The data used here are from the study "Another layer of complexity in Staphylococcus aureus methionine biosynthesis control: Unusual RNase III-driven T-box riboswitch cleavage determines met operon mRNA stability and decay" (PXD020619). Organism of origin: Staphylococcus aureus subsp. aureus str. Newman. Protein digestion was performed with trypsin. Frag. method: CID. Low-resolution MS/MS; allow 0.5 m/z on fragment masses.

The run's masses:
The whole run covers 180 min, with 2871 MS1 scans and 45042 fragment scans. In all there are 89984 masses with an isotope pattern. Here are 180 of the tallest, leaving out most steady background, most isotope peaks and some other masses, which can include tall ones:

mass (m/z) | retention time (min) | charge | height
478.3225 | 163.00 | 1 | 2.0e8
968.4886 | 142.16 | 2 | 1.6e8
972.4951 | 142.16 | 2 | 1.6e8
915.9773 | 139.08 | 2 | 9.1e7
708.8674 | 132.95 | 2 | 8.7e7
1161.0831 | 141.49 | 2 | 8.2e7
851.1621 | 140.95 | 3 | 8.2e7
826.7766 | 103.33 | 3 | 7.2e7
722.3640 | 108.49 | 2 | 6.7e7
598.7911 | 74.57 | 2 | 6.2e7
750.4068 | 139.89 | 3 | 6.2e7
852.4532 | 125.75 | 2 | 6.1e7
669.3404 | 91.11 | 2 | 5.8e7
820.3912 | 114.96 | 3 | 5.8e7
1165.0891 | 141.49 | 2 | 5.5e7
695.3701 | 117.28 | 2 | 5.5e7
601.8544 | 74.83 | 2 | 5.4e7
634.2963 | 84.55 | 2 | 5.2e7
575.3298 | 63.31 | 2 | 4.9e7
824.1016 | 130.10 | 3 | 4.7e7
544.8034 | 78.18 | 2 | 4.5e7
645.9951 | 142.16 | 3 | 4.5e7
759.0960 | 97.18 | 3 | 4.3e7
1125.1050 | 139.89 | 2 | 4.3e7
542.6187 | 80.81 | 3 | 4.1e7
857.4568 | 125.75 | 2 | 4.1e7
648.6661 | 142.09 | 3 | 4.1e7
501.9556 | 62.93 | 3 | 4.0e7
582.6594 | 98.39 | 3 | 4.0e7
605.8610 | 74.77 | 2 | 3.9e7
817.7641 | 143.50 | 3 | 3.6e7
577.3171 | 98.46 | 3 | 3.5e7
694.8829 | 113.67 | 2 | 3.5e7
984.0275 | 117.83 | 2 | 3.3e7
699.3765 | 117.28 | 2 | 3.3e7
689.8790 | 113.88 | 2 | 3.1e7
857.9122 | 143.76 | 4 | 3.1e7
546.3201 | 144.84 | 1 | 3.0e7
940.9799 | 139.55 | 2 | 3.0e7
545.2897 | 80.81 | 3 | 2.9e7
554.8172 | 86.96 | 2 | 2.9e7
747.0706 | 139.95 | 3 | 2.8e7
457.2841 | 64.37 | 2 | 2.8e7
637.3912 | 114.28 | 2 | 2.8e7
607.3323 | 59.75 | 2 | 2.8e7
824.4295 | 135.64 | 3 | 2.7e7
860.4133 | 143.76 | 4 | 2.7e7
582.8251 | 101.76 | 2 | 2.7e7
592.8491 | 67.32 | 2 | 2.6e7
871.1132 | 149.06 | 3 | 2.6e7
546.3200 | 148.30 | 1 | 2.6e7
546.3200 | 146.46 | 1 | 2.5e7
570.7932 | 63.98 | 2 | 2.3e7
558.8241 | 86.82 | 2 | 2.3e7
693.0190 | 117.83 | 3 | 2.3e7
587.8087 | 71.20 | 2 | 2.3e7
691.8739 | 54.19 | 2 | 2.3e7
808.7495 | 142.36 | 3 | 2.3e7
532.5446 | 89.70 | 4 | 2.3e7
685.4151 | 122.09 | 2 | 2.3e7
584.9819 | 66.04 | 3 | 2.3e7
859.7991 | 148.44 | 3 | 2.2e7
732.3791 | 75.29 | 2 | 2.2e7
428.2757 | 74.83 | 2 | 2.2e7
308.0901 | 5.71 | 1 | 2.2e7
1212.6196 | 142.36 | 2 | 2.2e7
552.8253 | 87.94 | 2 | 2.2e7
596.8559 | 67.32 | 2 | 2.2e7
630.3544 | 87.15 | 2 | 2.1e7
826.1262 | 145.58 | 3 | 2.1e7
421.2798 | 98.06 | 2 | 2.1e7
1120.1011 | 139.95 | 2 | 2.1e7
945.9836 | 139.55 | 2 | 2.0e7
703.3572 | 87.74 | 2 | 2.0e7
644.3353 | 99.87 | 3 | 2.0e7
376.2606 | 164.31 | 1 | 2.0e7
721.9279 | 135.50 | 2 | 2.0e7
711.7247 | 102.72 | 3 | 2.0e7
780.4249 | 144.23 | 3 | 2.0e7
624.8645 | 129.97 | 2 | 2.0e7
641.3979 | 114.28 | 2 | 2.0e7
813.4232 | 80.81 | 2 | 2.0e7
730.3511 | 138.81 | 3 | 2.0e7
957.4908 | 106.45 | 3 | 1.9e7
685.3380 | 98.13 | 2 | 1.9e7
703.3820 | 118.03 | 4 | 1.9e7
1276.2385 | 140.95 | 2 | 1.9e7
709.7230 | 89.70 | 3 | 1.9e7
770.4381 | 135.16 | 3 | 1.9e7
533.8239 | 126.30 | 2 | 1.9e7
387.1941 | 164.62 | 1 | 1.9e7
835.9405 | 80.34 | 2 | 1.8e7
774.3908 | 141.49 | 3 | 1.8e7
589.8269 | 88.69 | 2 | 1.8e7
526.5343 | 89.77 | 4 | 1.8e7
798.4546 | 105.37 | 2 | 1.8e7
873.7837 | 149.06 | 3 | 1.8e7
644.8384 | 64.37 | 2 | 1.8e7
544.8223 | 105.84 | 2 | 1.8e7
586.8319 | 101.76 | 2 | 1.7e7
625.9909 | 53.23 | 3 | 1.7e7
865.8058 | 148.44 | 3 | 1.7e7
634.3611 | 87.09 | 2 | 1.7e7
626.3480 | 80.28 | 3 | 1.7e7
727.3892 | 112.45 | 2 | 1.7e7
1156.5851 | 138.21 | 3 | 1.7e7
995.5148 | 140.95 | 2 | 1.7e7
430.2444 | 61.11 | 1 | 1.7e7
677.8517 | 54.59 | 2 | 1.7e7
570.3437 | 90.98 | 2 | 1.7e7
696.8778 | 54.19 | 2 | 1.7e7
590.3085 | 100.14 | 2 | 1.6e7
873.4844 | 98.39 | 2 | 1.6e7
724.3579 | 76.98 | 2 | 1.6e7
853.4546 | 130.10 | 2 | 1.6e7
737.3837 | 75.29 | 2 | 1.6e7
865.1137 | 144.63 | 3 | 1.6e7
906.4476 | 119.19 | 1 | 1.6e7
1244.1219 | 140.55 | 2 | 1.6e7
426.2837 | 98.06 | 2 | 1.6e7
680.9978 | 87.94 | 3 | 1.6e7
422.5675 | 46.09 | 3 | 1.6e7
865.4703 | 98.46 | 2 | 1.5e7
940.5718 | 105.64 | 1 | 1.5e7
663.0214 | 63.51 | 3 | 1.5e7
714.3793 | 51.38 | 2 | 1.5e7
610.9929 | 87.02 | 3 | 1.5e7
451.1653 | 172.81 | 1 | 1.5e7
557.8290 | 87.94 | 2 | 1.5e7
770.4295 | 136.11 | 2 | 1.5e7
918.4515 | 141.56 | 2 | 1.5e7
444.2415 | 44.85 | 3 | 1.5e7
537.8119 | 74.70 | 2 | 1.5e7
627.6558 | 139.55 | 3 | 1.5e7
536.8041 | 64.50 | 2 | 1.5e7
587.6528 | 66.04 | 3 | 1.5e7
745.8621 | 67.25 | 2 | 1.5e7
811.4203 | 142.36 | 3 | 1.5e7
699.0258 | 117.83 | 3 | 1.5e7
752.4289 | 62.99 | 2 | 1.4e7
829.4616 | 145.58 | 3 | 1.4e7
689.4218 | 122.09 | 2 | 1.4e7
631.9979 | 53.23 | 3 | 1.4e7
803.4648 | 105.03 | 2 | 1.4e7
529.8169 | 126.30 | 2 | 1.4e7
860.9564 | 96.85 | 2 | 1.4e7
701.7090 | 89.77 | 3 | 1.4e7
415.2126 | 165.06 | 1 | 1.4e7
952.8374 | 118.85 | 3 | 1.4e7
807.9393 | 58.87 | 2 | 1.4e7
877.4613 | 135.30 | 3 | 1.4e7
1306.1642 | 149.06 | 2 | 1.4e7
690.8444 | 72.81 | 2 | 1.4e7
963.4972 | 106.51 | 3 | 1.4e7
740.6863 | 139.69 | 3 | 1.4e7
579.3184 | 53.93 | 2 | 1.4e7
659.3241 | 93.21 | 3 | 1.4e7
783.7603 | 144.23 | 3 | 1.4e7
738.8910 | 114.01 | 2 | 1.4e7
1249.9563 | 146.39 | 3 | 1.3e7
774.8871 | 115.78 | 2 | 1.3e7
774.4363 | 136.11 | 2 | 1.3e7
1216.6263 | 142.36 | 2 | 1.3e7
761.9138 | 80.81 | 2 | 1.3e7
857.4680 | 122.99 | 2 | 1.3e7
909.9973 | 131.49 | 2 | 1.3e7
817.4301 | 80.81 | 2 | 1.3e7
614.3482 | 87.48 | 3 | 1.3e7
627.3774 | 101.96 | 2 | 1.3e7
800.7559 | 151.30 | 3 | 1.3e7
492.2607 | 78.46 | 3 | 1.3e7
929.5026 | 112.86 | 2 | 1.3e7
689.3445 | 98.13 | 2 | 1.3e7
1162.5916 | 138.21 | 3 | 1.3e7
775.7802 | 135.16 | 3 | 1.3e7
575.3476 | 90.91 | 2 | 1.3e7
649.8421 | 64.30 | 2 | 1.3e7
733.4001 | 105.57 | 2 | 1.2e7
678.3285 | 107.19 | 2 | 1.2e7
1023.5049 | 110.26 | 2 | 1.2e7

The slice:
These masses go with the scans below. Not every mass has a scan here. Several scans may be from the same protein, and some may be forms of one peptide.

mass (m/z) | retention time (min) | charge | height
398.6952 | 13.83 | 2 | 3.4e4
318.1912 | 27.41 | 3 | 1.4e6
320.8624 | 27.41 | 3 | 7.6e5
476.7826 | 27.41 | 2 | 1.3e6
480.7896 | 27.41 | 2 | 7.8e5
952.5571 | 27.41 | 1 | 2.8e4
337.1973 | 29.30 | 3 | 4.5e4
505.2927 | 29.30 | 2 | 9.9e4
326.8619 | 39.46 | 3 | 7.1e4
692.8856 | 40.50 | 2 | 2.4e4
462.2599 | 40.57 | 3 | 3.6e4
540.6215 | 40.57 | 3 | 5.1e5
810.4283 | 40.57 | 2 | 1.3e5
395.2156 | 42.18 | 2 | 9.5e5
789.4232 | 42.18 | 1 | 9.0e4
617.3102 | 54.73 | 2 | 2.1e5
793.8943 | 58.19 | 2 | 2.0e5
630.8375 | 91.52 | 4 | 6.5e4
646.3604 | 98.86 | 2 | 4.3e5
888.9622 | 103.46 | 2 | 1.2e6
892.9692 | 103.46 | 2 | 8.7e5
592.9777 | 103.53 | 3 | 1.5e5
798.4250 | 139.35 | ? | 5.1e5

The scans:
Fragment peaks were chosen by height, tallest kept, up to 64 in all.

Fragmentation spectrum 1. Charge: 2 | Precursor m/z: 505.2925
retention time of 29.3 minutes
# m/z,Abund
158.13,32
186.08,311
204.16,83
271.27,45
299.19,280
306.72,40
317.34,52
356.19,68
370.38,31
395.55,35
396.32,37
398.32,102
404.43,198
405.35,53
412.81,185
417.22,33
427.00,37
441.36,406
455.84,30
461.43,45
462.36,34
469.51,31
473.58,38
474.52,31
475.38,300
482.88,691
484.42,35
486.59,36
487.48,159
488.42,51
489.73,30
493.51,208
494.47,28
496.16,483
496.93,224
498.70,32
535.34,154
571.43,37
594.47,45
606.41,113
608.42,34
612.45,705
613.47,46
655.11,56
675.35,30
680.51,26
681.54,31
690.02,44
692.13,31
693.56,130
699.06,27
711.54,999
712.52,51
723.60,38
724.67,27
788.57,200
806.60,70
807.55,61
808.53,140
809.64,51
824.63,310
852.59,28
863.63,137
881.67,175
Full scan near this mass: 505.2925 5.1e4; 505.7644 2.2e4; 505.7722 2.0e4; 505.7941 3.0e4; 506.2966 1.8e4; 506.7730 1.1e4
Annotated peaks:
m/z 711.54: y7
m/z 612.45: y6
m/z 496.16: p-H2O++
m/z 441.36: y9++
m/z 186.08: b2
m/z 824.63: y8
m/z 475.38: y5
m/z 299.19: b3
m/z 788.57: b8-H2O
m/z 404.43: y4
m/z 412.81: y8++
m/z 881.67: y9
m/z 535.34: b5
m/z 863.63: b9
m/z 693.56: b7
m/z 606.41: b6
m/z 398.32: b4
m/z 204.16: y2
m/z 405.35: y4 isotope
m/z 317.34: y3
m/z 712.52: y7 isotope
m/z 613.47: y6 isotope
m/z 271.27: a3
m/z 594.47: y6-H2O
m/z 158.13: a2
m/z 370.38: a4
Rank 1: [Carbamidomethyl]-AGIVHASIGK
Probability correct: 85%
From: Large ribosomal subunit protein uL1 (rplA, A6QEJ0)

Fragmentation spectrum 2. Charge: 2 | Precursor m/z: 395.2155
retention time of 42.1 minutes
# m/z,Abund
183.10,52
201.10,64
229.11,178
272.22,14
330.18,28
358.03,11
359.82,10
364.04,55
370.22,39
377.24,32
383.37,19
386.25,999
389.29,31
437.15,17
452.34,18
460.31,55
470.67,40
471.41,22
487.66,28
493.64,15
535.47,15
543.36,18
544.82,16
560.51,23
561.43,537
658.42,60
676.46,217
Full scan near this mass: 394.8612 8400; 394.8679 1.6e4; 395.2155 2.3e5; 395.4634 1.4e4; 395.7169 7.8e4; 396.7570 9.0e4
Annotated peaks:
m/z 386.25: p-H2O++
m/z 561.43: y5
m/z 676.46: y6
m/z 229.11: b2
m/z 201.10: a2
m/z 658.42: y6-H2O
m/z 389.29: y3
m/z 330.18: b3
m/z 543.36: y5-H2O
Rank 1: IDTASFK[Label:13C(6)15N(2)]
Probability correct: 99%
From: Large ribosomal subunit protein uL1 (rplA, A6QEJ0)

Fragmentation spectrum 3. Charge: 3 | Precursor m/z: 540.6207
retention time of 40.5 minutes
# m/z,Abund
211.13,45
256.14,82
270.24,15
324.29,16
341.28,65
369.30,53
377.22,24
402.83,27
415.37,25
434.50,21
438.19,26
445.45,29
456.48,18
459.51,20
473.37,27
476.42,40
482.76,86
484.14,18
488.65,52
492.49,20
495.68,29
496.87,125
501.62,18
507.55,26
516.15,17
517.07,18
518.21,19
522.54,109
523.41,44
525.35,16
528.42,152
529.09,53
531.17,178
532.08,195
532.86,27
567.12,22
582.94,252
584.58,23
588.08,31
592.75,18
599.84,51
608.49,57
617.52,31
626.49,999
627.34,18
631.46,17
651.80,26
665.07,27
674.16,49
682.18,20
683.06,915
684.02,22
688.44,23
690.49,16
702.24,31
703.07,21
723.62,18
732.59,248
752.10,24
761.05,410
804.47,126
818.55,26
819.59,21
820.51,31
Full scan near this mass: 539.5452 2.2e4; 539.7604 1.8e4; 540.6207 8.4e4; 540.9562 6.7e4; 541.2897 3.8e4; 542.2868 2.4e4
Annotated peaks:
m/z 626.49: y11++
m/z 683.06: y12++
m/z 761.05: y14++
m/z 582.94: y10++
m/z 732.59: y13++
m/z 532.08: y9++
m/z 496.87: y8++
m/z 256.14: b3
m/z 369.30: b4
m/z 473.37: y4
m/z 415.37: y7++
Rank 1: VGVLSTAYNNKPNSR
Probability correct: 99%
From: Pyridoxamine 5'-phosphate oxidase N-terminal domain-containing protein (NWMN_2282, A0A0H3KET0)

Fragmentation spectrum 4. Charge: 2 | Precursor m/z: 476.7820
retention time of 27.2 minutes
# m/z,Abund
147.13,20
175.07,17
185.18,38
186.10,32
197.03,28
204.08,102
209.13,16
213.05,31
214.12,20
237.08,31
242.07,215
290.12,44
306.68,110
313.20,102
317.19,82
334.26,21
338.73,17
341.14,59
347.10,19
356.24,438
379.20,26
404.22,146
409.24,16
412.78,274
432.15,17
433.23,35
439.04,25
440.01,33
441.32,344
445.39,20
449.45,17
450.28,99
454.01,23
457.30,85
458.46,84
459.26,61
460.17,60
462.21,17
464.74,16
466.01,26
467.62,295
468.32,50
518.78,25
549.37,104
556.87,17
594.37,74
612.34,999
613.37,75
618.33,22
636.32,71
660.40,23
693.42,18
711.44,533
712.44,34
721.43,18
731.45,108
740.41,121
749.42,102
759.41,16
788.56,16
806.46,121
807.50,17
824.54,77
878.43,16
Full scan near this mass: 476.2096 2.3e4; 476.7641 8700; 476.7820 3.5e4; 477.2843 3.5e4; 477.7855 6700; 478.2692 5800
Relative to scan 1, the neutral mass is about 57.02 Da lighter. Recurring here: scan 1's y2, y3, y4, y6, y7, y8, y8++ and y9++. Shifted by that mass: that scan's b3 to 242.07, b4 to 341.14, b6 to 549.37, b7 to 636.32, b9 to 806.46.
Annotated peaks:
m/z 612.34: y6
m/z 711.44: y7
m/z 356.24: y7++
m/z 441.32: y9++
m/z 467.62: p-H2O++
m/z 412.78: y8++
m/z 242.07: b3
m/z 404.22: y4
m/z 806.46: b9
m/z 306.68: y6++
m/z 731.45: b8-H2O
m/z 549.37: b6
m/z 749.42: b8
m/z 204.08: y2
m/z 313.20: a4
m/z 450.28: a5
m/z 457.30: y5-H2O
m/z 317.19: y3
m/z 824.54: y8
m/z 613.37: y6 isotope
m/z 594.37: y6-H2O
m/z 636.32: b7
m/z 341.14: b4
m/z 712.44: y7 isotope
m/z 618.33: b7-H2O
m/z 147.13: y1
Rank 1: AGIVHASIGK
Probability correct: 99%
From: Large ribosomal subunit protein uL1 (rplA, A6QEJ0)

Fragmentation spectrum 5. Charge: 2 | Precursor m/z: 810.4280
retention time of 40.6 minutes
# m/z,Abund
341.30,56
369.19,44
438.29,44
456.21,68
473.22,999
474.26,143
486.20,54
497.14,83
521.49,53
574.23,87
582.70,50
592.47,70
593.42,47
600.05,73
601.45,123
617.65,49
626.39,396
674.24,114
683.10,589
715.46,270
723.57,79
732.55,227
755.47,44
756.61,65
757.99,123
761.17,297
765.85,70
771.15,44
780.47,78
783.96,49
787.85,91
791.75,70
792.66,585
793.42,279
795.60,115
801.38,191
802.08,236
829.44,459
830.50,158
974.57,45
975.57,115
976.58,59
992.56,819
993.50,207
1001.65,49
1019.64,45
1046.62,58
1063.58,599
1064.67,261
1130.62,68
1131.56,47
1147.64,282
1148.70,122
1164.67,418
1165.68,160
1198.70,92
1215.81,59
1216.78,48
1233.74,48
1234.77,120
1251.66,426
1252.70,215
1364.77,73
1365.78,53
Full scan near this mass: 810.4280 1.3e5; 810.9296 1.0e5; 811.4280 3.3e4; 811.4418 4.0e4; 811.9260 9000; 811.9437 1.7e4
Same neutral mass as scan 3, at another charge and at about the same time. Recurring here: that scan's b4, y4, y8++, y11++, y12++, y13++ and y14++.
Annotated peaks:
m/z 473.22: y4
m/z 992.56: y8
m/z 1063.58: y9
m/z 683.10: y12++
m/z 829.44: y7
m/z 1251.66: y11
m/z 1164.67: y10
m/z 626.39: y11++
m/z 761.17: y14++
m/z 1147.64: b11
m/z 715.46: y6
m/z 1064.67: y9 isotope
m/z 732.55: y13++
m/z 1252.70: y11 isotope
m/z 993.50: y8 isotope
m/z 801.38: p-H2O++
m/z 1165.68: y10 isotope
m/z 830.50: y7 isotope
m/z 474.26: y4 isotope
m/z 601.45: y5
m/z 1148.70: b11 isotope
m/z 975.57: y8-NH3
m/z 497.14: y8++
m/z 1364.77: y12
m/z 1130.62: b11-NH3
m/z 976.58: y8-NH3 isotope
m/z 1046.62: y9-NH3
m/z 341.30: a4
m/z 1365.78: y12 isotope
m/z 1001.65: b10-H2O
m/z 1233.74: y11-H2O
m/z 1131.56: b11-NH3 isotope
m/z 974.57: y8-H2O
m/z 1019.64: b10
m/z 369.19: b4
m/z 438.29: b5-H2O
Rank 1: VGVLSTAYNNKPNSR
Probability correct: 99%
From: Pyridoxamine 5'-phosphate oxidase N-terminal domain-containing protein (NWMN_2282, A0A0H3KET0)

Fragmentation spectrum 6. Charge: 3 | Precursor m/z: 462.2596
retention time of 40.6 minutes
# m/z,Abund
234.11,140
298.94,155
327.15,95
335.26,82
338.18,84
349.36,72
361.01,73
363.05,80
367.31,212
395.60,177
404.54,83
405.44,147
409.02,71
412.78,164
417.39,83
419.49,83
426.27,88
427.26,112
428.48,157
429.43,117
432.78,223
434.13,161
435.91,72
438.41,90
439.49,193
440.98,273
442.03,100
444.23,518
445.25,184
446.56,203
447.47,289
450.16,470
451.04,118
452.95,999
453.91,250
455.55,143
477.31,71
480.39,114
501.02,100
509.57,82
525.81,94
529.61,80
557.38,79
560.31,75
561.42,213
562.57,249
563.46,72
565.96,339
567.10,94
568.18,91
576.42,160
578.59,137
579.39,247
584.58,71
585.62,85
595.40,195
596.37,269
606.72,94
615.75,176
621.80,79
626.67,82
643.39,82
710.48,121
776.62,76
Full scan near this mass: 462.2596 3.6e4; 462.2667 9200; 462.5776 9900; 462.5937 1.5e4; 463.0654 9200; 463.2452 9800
Annotated peaks:
m/z 452.95: b8++
m/z 444.23: b8-H2O++
m/z 565.96: b10++
m/z 561.42: b5
m/z 367.31: y3
m/z 595.40: y5
m/z 412.78: y7++
m/z 576.42: y10++
m/z 234.11: b2
m/z 710.48: y6
m/z 480.39: y4
m/z 525.81: y9++
m/z 338.18: b6++
m/z 335.26: b3
m/z 557.38: b10-H2O++
m/z 349.36: y3-H2O
m/z 477.31: y8++
Rank 1: K[Label:13C(6)15N(2)]PTPENDDILVK[Label:13C(6)15N(2)]
Probability correct: 99%
From: Zinc-type alcohol dehydrogenase-like protein (NWMN_2090, A0A0H3K9W7)

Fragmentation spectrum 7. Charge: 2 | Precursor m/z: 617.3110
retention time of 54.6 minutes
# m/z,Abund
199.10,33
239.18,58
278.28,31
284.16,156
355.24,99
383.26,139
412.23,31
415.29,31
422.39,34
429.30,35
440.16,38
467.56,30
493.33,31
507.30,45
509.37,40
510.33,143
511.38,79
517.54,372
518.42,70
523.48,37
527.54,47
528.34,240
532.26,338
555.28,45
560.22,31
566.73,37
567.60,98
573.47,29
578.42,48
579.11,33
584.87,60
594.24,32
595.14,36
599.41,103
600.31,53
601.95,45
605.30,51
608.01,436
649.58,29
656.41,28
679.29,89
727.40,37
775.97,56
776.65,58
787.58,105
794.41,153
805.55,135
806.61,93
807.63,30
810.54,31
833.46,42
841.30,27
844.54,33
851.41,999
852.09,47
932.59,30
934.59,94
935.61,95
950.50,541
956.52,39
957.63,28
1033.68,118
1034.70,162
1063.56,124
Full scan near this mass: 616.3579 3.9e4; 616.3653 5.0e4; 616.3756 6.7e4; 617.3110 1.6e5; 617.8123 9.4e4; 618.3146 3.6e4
Annotated peaks:
m/z 851.41: y8
m/z 950.50: y9
m/z 608.01: p-H2O++
m/z 532.26: y10++
m/z 284.16: b3
m/z 794.41: y7
m/z 383.26: b4
m/z 1063.56: y10
m/z 355.24: a4
m/z 679.29: y6
m/z 578.42: y5
m/z 507.30: y4
m/z 555.28: b6
m/z 833.46: y8-H2O
m/z 956.52: b10
m/z 727.40: b8
m/z 422.39: b5-H2O
m/z 412.23: a5
m/z 278.28: y2
m/z 560.22: y5-H2O
m/z 656.41: b7
m/z 957.63: b10 isotope
Rank 1: VAIVGDTANDMK
Probability correct: 99%
From: Haloacid dehalogenase-like hydrolase (NWMN_0517, A0A0H3K6G3)

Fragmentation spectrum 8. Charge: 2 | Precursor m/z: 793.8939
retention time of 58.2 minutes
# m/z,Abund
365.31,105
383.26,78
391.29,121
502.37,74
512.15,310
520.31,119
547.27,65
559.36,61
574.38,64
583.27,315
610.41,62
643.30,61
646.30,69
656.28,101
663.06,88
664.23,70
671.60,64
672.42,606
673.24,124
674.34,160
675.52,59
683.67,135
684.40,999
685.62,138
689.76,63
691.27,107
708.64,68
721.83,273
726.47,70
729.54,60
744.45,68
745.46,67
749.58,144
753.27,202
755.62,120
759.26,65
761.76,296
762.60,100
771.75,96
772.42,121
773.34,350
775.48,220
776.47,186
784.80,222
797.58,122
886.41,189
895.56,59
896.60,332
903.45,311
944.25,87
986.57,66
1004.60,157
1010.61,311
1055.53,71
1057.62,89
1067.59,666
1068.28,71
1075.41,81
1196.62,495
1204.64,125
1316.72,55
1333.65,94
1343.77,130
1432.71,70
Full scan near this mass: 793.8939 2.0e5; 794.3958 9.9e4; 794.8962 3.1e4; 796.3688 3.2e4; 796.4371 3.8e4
Annotated peaks:
m/z 684.40: y6
m/z 1067.59: y10
m/z 672.42: y12++
m/z 1196.62: y11
m/z 773.34: b8-NH3
m/z 896.60: y8
m/z 583.27: y5
m/z 903.45: b9
m/z 1010.61: y9
m/z 512.15: y4
m/z 721.83: y13++
m/z 784.80: p-H2O++
m/z 886.41: b9-NH3
m/z 674.34: b7-NH3
m/z 1004.60: b10
m/z 1343.77: y12
m/z 1204.64: b12
m/z 797.58: y7
m/z 391.29: b4
m/z 772.42: b8-H2O
m/z 520.31: b5
m/z 691.27: b7
m/z 365.31: y3-H2O
m/z 1333.65: b13
m/z 1057.62: b11-H2O
m/z 1075.41: b11
m/z 383.26: y3
m/z 502.37: b5-H2O
m/z 1432.71: b14
m/z 986.57: b10-H2O
m/z 559.36: b6-H2O
m/z 675.52: b7-NH3 isotope
m/z 1316.72: b13-NH3
Rank 1: SGVM[Oxidation]EGNVITAEEVK[Label:13C(6)15N(2)]
Probability correct: 99%
From: Large ribosomal subunit protein uL10 (rplJ, A6QEJ1)

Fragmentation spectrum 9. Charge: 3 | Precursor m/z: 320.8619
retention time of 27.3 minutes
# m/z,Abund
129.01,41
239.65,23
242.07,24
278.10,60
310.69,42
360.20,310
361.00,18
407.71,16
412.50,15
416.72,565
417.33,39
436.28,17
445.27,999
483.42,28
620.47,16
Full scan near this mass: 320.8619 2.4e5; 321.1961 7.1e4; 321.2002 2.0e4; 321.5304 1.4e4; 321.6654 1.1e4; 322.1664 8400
Relative to scan 4, the neutral mass is about 8.01 Da heavier. Shifted by that mass, divided by the ion's charge: scan 4's y6 to 620.47, y6++ to 310.69, y7++ to 360.20, y8++ to 416.72, y9++ to 445.27.
Annotated peaks:
m/z 445.27: y9++
m/z 416.72: y8++
m/z 360.20: y7++
m/z 310.69: y6++
m/z 129.01: b2
m/z 483.42: y5
m/z 239.65: b5++
m/z 620.47: y6
Rank 1: AGIVHASIGK[Label:13C(6)15N(2)]
Probability correct: 99%
From: Large ribosomal subunit protein uL1 (rplA, A6QEJ0)

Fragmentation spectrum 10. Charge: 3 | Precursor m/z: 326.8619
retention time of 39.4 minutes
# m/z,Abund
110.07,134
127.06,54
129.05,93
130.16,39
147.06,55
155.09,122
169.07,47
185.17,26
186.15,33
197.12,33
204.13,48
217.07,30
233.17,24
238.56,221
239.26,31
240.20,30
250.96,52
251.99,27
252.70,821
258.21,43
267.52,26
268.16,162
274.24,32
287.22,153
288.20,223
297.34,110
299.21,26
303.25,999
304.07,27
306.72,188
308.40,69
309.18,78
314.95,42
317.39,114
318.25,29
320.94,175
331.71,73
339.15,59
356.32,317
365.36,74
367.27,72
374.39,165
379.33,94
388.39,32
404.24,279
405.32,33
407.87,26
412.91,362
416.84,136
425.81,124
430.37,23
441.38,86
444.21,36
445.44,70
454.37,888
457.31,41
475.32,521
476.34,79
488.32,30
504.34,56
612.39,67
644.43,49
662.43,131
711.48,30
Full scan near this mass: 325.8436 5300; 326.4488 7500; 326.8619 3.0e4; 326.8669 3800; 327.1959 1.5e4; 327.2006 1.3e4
Relative to scan 4, the neutral mass is about 26.01 Da heavier. Shared peaks include that scan's y2, y4, y6, y6++, y7, y7++, y8++ and y9++. Shifted by that mass: that scan's b3 to 268.16, b4 to 367.27, b7 to 662.43.
Annotated peaks:
m/z 252.70: b5++
m/z 475.32: y5
m/z 412.91: y8++
m/z 356.32: y7++
m/z 404.24: y4
m/z 288.20: b6++
m/z 306.72: y6++
m/z 320.94: p-H2O+++
m/z 268.16: b3
m/z 416.84: b9++
m/z 110.07: imm. H
m/z 662.43: b7
m/z 155.09: b2
m/z 379.33: b8-H2O++
m/z 129.05: y1-H2O
m/z 441.38: y9++
m/z 476.34: y5 isotope
m/z 331.71: b7++
m/z 367.27: b4
m/z 612.39: y6
m/z 504.34: b5
m/z 147.06: y1
m/z 127.06: a2
m/z 204.13: y2
m/z 186.15: y2-H2O
m/z 405.32: y4 isotope
m/z 388.39: b8++
m/z 711.48: y7
m/z 299.21: y3-H2O
Rank 1: [Delta:H(2)C(2)]-AGIVHASIGK
Probability correct: 80%
From: Large ribosomal subunit protein uL1 (rplA, A6QEJ0), if the peptide is right

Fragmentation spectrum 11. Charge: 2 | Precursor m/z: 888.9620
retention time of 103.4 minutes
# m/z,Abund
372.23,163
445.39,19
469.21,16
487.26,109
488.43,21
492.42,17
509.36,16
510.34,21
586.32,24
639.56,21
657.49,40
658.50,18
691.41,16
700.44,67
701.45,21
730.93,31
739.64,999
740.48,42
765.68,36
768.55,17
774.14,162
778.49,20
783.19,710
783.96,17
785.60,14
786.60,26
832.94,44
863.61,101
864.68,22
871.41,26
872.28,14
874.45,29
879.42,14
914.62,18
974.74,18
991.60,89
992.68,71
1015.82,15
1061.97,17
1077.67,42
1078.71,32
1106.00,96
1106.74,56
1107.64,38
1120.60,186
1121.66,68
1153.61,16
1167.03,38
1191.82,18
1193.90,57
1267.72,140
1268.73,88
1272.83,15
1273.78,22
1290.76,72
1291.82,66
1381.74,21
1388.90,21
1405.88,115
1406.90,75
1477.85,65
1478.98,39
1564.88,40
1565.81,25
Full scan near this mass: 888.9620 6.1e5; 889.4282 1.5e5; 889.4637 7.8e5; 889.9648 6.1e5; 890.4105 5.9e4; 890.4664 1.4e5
Annotated peaks:
m/z 739.64: y12++
m/z 783.19: y13++
m/z 1120.60: y9
m/z 372.23: y3
m/z 774.14: y13-H2O++
m/z 1267.72: y10
m/z 1405.88: b12
m/z 487.26: y4
m/z 863.61: y7
m/z 991.60: y8
m/z 1268.73: y10 isotope
m/z 1406.90: b12 isotope
m/z 1290.76: b11
m/z 992.68: y8 isotope
m/z 1121.66: y9 isotope
m/z 700.44: y6
m/z 1291.82: b11 isotope
m/z 1477.85: y12
m/z 1077.67: b9
m/z 657.49: b6
m/z 1564.88: y13
m/z 1478.98: y12 isotope
m/z 1078.71: b9 isotope
m/z 786.60: b7
m/z 1565.81: y13 isotope
m/z 586.32: y5
m/z 864.68: y7 isotope
m/z 1273.78: b11-NH3
m/z 639.56: b6-H2O
m/z 488.43: y4 isotope
m/z 510.34: b5
m/z 1388.90: b12-NH3
m/z 701.45: y6 isotope
m/z 914.62: b8
m/z 658.50: b6 isotope
m/z 492.42: b5-H2O
m/z 768.55: b7-H2O
Rank 1: VLSPLFEQYNVDPQK
Probability correct: 99%
From: Haloacid dehalogenase-like hydrolase (NWMN_0517, A0A0H3K6G3)

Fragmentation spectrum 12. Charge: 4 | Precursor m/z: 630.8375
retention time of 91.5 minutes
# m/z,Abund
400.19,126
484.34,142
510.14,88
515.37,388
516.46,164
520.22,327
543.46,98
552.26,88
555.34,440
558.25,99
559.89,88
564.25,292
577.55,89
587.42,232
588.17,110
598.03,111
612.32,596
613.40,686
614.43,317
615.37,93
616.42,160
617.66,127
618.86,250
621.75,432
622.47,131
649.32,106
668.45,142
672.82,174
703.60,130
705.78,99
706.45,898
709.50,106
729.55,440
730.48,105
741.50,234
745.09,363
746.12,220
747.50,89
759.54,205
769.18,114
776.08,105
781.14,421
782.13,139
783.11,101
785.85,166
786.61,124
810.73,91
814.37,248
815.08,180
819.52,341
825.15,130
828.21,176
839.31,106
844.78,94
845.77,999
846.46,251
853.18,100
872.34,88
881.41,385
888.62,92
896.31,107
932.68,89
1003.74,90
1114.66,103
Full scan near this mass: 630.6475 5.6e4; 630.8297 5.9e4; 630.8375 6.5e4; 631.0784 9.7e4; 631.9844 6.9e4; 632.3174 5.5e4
Annotated peaks:
m/z 729.55: b13++ or b6
m/z 672.82: b12++
m/z 616.42: y5
m/z 400.19: y3
m/z 896.31: b16++ or y16++
Rank 1: VK[Label:13C(6)15N(2)]EIK[Label:13C(6)15N(2)]DNPAAYVLLGYNDTTNR[Label:13C(6)15N(4)]
Probability correct: 50%
From: Pyridoxamine 5'-phosphate oxidase N-terminal domain-containing protein (NWMN_2282, A0A0H3KET0), if the peptide is right

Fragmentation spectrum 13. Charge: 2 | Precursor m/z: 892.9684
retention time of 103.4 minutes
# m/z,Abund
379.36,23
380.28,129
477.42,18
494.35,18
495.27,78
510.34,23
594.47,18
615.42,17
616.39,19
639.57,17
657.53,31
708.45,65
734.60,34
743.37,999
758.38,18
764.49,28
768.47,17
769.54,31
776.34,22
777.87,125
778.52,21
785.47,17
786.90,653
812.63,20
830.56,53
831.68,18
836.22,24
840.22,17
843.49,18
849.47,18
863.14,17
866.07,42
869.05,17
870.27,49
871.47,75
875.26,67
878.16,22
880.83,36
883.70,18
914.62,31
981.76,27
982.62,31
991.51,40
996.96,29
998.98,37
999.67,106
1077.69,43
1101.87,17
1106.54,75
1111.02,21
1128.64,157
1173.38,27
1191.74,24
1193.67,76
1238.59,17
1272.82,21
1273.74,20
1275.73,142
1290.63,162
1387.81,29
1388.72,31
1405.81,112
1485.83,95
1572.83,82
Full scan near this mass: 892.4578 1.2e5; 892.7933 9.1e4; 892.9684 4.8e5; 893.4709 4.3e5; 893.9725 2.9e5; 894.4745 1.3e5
Compared with scan 11, this peptide measures about 8.01 Da heavier. Shared peaks include scan 11's b5, b6, b8, b9, b11 and b12. Shifted by that mass: that scan's y3 to 380.28, y4 to 495.27, y5 to 594.47, y6 to 708.45, y7 to 871.47.
Annotated peaks:
m/z 743.37: y12++
m/z 786.90: y13++
m/z 1290.63: b11
m/z 1128.64: y9
m/z 1275.73: y10
m/z 380.28: y3
m/z 777.87: y13-H2O++
m/z 1405.81: b12
m/z 999.67: y8
m/z 1485.83: y12
m/z 1572.83: y13
m/z 495.27: y4
m/z 871.47: y7
m/z 708.45: y6
m/z 1077.69: b9
m/z 982.62: y8-NH3
m/z 769.54: b7-NH3
m/z 914.62: b8
m/z 657.53: b6
m/z 1387.81: b12-H2O
m/z 1191.74: b10
m/z 510.34: b5
m/z 379.36: b4-H2O
m/z 1272.82: b11-H2O
m/z 594.47: y5
m/z 768.47: b7-H2O
Rank 1: VLSPLFEQYNVDPQK[Label:13C(6)15N(2)]
Probability correct: 99%
From: Haloacid dehalogenase-like hydrolase (NWMN_0517, A0A0H3K6G3)

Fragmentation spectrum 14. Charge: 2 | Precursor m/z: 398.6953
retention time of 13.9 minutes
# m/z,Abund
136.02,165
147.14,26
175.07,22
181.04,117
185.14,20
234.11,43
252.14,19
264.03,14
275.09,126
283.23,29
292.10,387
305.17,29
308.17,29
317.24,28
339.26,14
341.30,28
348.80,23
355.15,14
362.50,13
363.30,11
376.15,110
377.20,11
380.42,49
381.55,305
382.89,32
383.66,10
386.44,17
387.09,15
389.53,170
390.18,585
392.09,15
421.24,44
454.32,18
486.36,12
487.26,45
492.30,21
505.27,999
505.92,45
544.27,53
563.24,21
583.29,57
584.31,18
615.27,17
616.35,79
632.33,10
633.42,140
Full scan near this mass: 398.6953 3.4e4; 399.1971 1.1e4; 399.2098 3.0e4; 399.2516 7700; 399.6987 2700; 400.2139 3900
Annotated peaks:
m/z 505.27: y5
m/z 390.18: p-H2O++
m/z 292.10: b2
m/z 633.42: y6
m/z 275.09: b2-NH3
m/z 376.15: y4
m/z 616.35: y6-NH3
m/z 487.26: y5-H2O
m/z 421.24: b3
m/z 234.11: y2
m/z 305.17: y3
m/z 317.24: y6++
m/z 147.14: y1
m/z 492.30: b4
m/z 563.24: b5
m/z 377.20: y4 isotope
Rank 1: YQEAASK
Probability correct: 99%
From: Large ribosomal subunit protein uL1 (rplA, A6QEJ0)

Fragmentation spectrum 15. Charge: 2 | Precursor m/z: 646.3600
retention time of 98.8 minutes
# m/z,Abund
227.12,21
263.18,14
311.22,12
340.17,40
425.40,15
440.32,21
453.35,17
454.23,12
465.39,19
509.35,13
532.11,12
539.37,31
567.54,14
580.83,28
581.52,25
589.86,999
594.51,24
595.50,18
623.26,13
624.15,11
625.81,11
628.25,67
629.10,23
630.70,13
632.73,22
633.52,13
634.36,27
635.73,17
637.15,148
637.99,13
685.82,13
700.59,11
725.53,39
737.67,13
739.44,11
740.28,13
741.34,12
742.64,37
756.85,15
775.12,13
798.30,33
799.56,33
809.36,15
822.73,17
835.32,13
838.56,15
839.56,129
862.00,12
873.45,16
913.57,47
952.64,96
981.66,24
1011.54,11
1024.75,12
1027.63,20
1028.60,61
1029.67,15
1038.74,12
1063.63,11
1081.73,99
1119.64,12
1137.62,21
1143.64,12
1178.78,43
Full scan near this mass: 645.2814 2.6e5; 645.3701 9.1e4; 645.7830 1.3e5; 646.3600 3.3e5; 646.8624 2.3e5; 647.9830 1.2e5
Annotated peaks:
m/z 589.86: y10++
m/z 637.15: p-H2O++
m/z 839.56: y7
m/z 1081.73: y9
m/z 952.64: y8
m/z 1178.78: y10
m/z 340.17: b3
m/z 981.66: b8
m/z 440.32: y4
m/z 1137.62: b10
Rank 1: IPEINWVEGVK[Label:13C(6)15N(2)]
Probability correct: 99%
From: Haloacid dehalogenase-like hydrolase (NWMN_0517, A0A0H3K6G3)

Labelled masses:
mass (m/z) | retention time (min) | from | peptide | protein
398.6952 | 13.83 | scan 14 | YQEAASK | rplA
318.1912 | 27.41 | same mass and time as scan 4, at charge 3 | AGIVHASIGK | rplA
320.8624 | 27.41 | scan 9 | AGIVHASIGK[Label:13C(6)15N(2)] | rplA
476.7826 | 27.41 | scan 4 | AGIVHASIGK | rplA
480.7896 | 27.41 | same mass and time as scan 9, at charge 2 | AGIVHASIGK[Label:13C(6)15N(2)] | rplA
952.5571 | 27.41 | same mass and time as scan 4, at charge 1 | AGIVHASIGK | rplA
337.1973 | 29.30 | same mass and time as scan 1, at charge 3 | [Carbamidomethyl]-AGIVHASIGK | rplA
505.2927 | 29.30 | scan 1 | [Carbamidomethyl]-AGIVHASIGK | rplA
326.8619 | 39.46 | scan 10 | [Delta:H(2)C(2)]-AGIVHASIGK (uncertain) | rplA, if the peptide is right
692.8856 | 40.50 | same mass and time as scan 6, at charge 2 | K[Label:13C(6)15N(2)]PTPENDDILVK[Label:13C(6)15N(2)] | Zinc-type alcohol dehydrogenase-like protein (A0A0H3K9W7)
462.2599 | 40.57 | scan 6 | K[Label:13C(6)15N(2)]PTPENDDILVK[Label:13C(6)15N(2)] | Zinc-type alcohol dehydrogenase-like protein (A0A0H3K9W7)
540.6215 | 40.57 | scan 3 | VGVLSTAYNNKPNSR | Pyridoxamine 5'-phosphate oxidase N-terminal domain-containing protein (A0A0H3KET0)
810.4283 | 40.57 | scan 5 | VGVLSTAYNNKPNSR | Pyridoxamine 5'-phosphate oxidase N-terminal domain-containing protein (A0A0H3KET0)
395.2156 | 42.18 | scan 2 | IDTASFK[Label:13C(6)15N(2)] | rplA
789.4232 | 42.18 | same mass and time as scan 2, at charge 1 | IDTASFK[Label:13C(6)15N(2)] | rplA
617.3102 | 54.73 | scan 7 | VAIVGDTANDMK | Haloacid dehalogenase-like hydrolase (A0A0H3K6G3)
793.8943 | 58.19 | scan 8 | SGVM[Oxidation]EGNVITAEEVK[Label:13C(6)15N(2)] | rplJ
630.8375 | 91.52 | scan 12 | VK[Label:13C(6)15N(2)]EIK[Label:13C(6)15N(2)]DNPAAYVLLGYNDTTNR[Label:13C(6)15N(4)] (only a guess) | Pyridoxamine 5'-phosphate oxidase N-terminal domain-containing protein (A0A0H3KET0), if the peptide is right
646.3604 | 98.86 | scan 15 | IPEINWVEGVK[Label:13C(6)15N(2)] | Haloacid dehalogenase-like hydrolase (A0A0H3K6G3)
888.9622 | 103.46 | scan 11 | VLSPLFEQYNVDPQK | Haloacid dehalogenase-like hydrolase (A0A0H3K6G3)
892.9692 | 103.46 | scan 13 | VLSPLFEQYNVDPQK[Label:13C(6)15N(2)] | Haloacid dehalogenase-like hydrolase (A0A0H3K6G3)
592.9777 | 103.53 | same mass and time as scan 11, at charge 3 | VLSPLFEQYNVDPQK | Haloacid dehalogenase-like hydrolase (A0A0H3K6G3)
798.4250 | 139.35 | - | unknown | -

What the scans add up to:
- Scans 1, 2, 4, 9 and 14: 3 peptides of Large ribosomal subunit protein uL1 (rplA, A6QEJ0). These scans cover residues 8-14, 168-177 and 224-230 of its 230 residues. Scan 10 may belong here too.
- Scans 7, 11, 13 and 15: 3 peptides of Haloacid dehalogenase-like hydrolase (NWMN_0517, A0A0H3K6G3). These scans cover residues 95-105 and 160-186 of its 227 residues.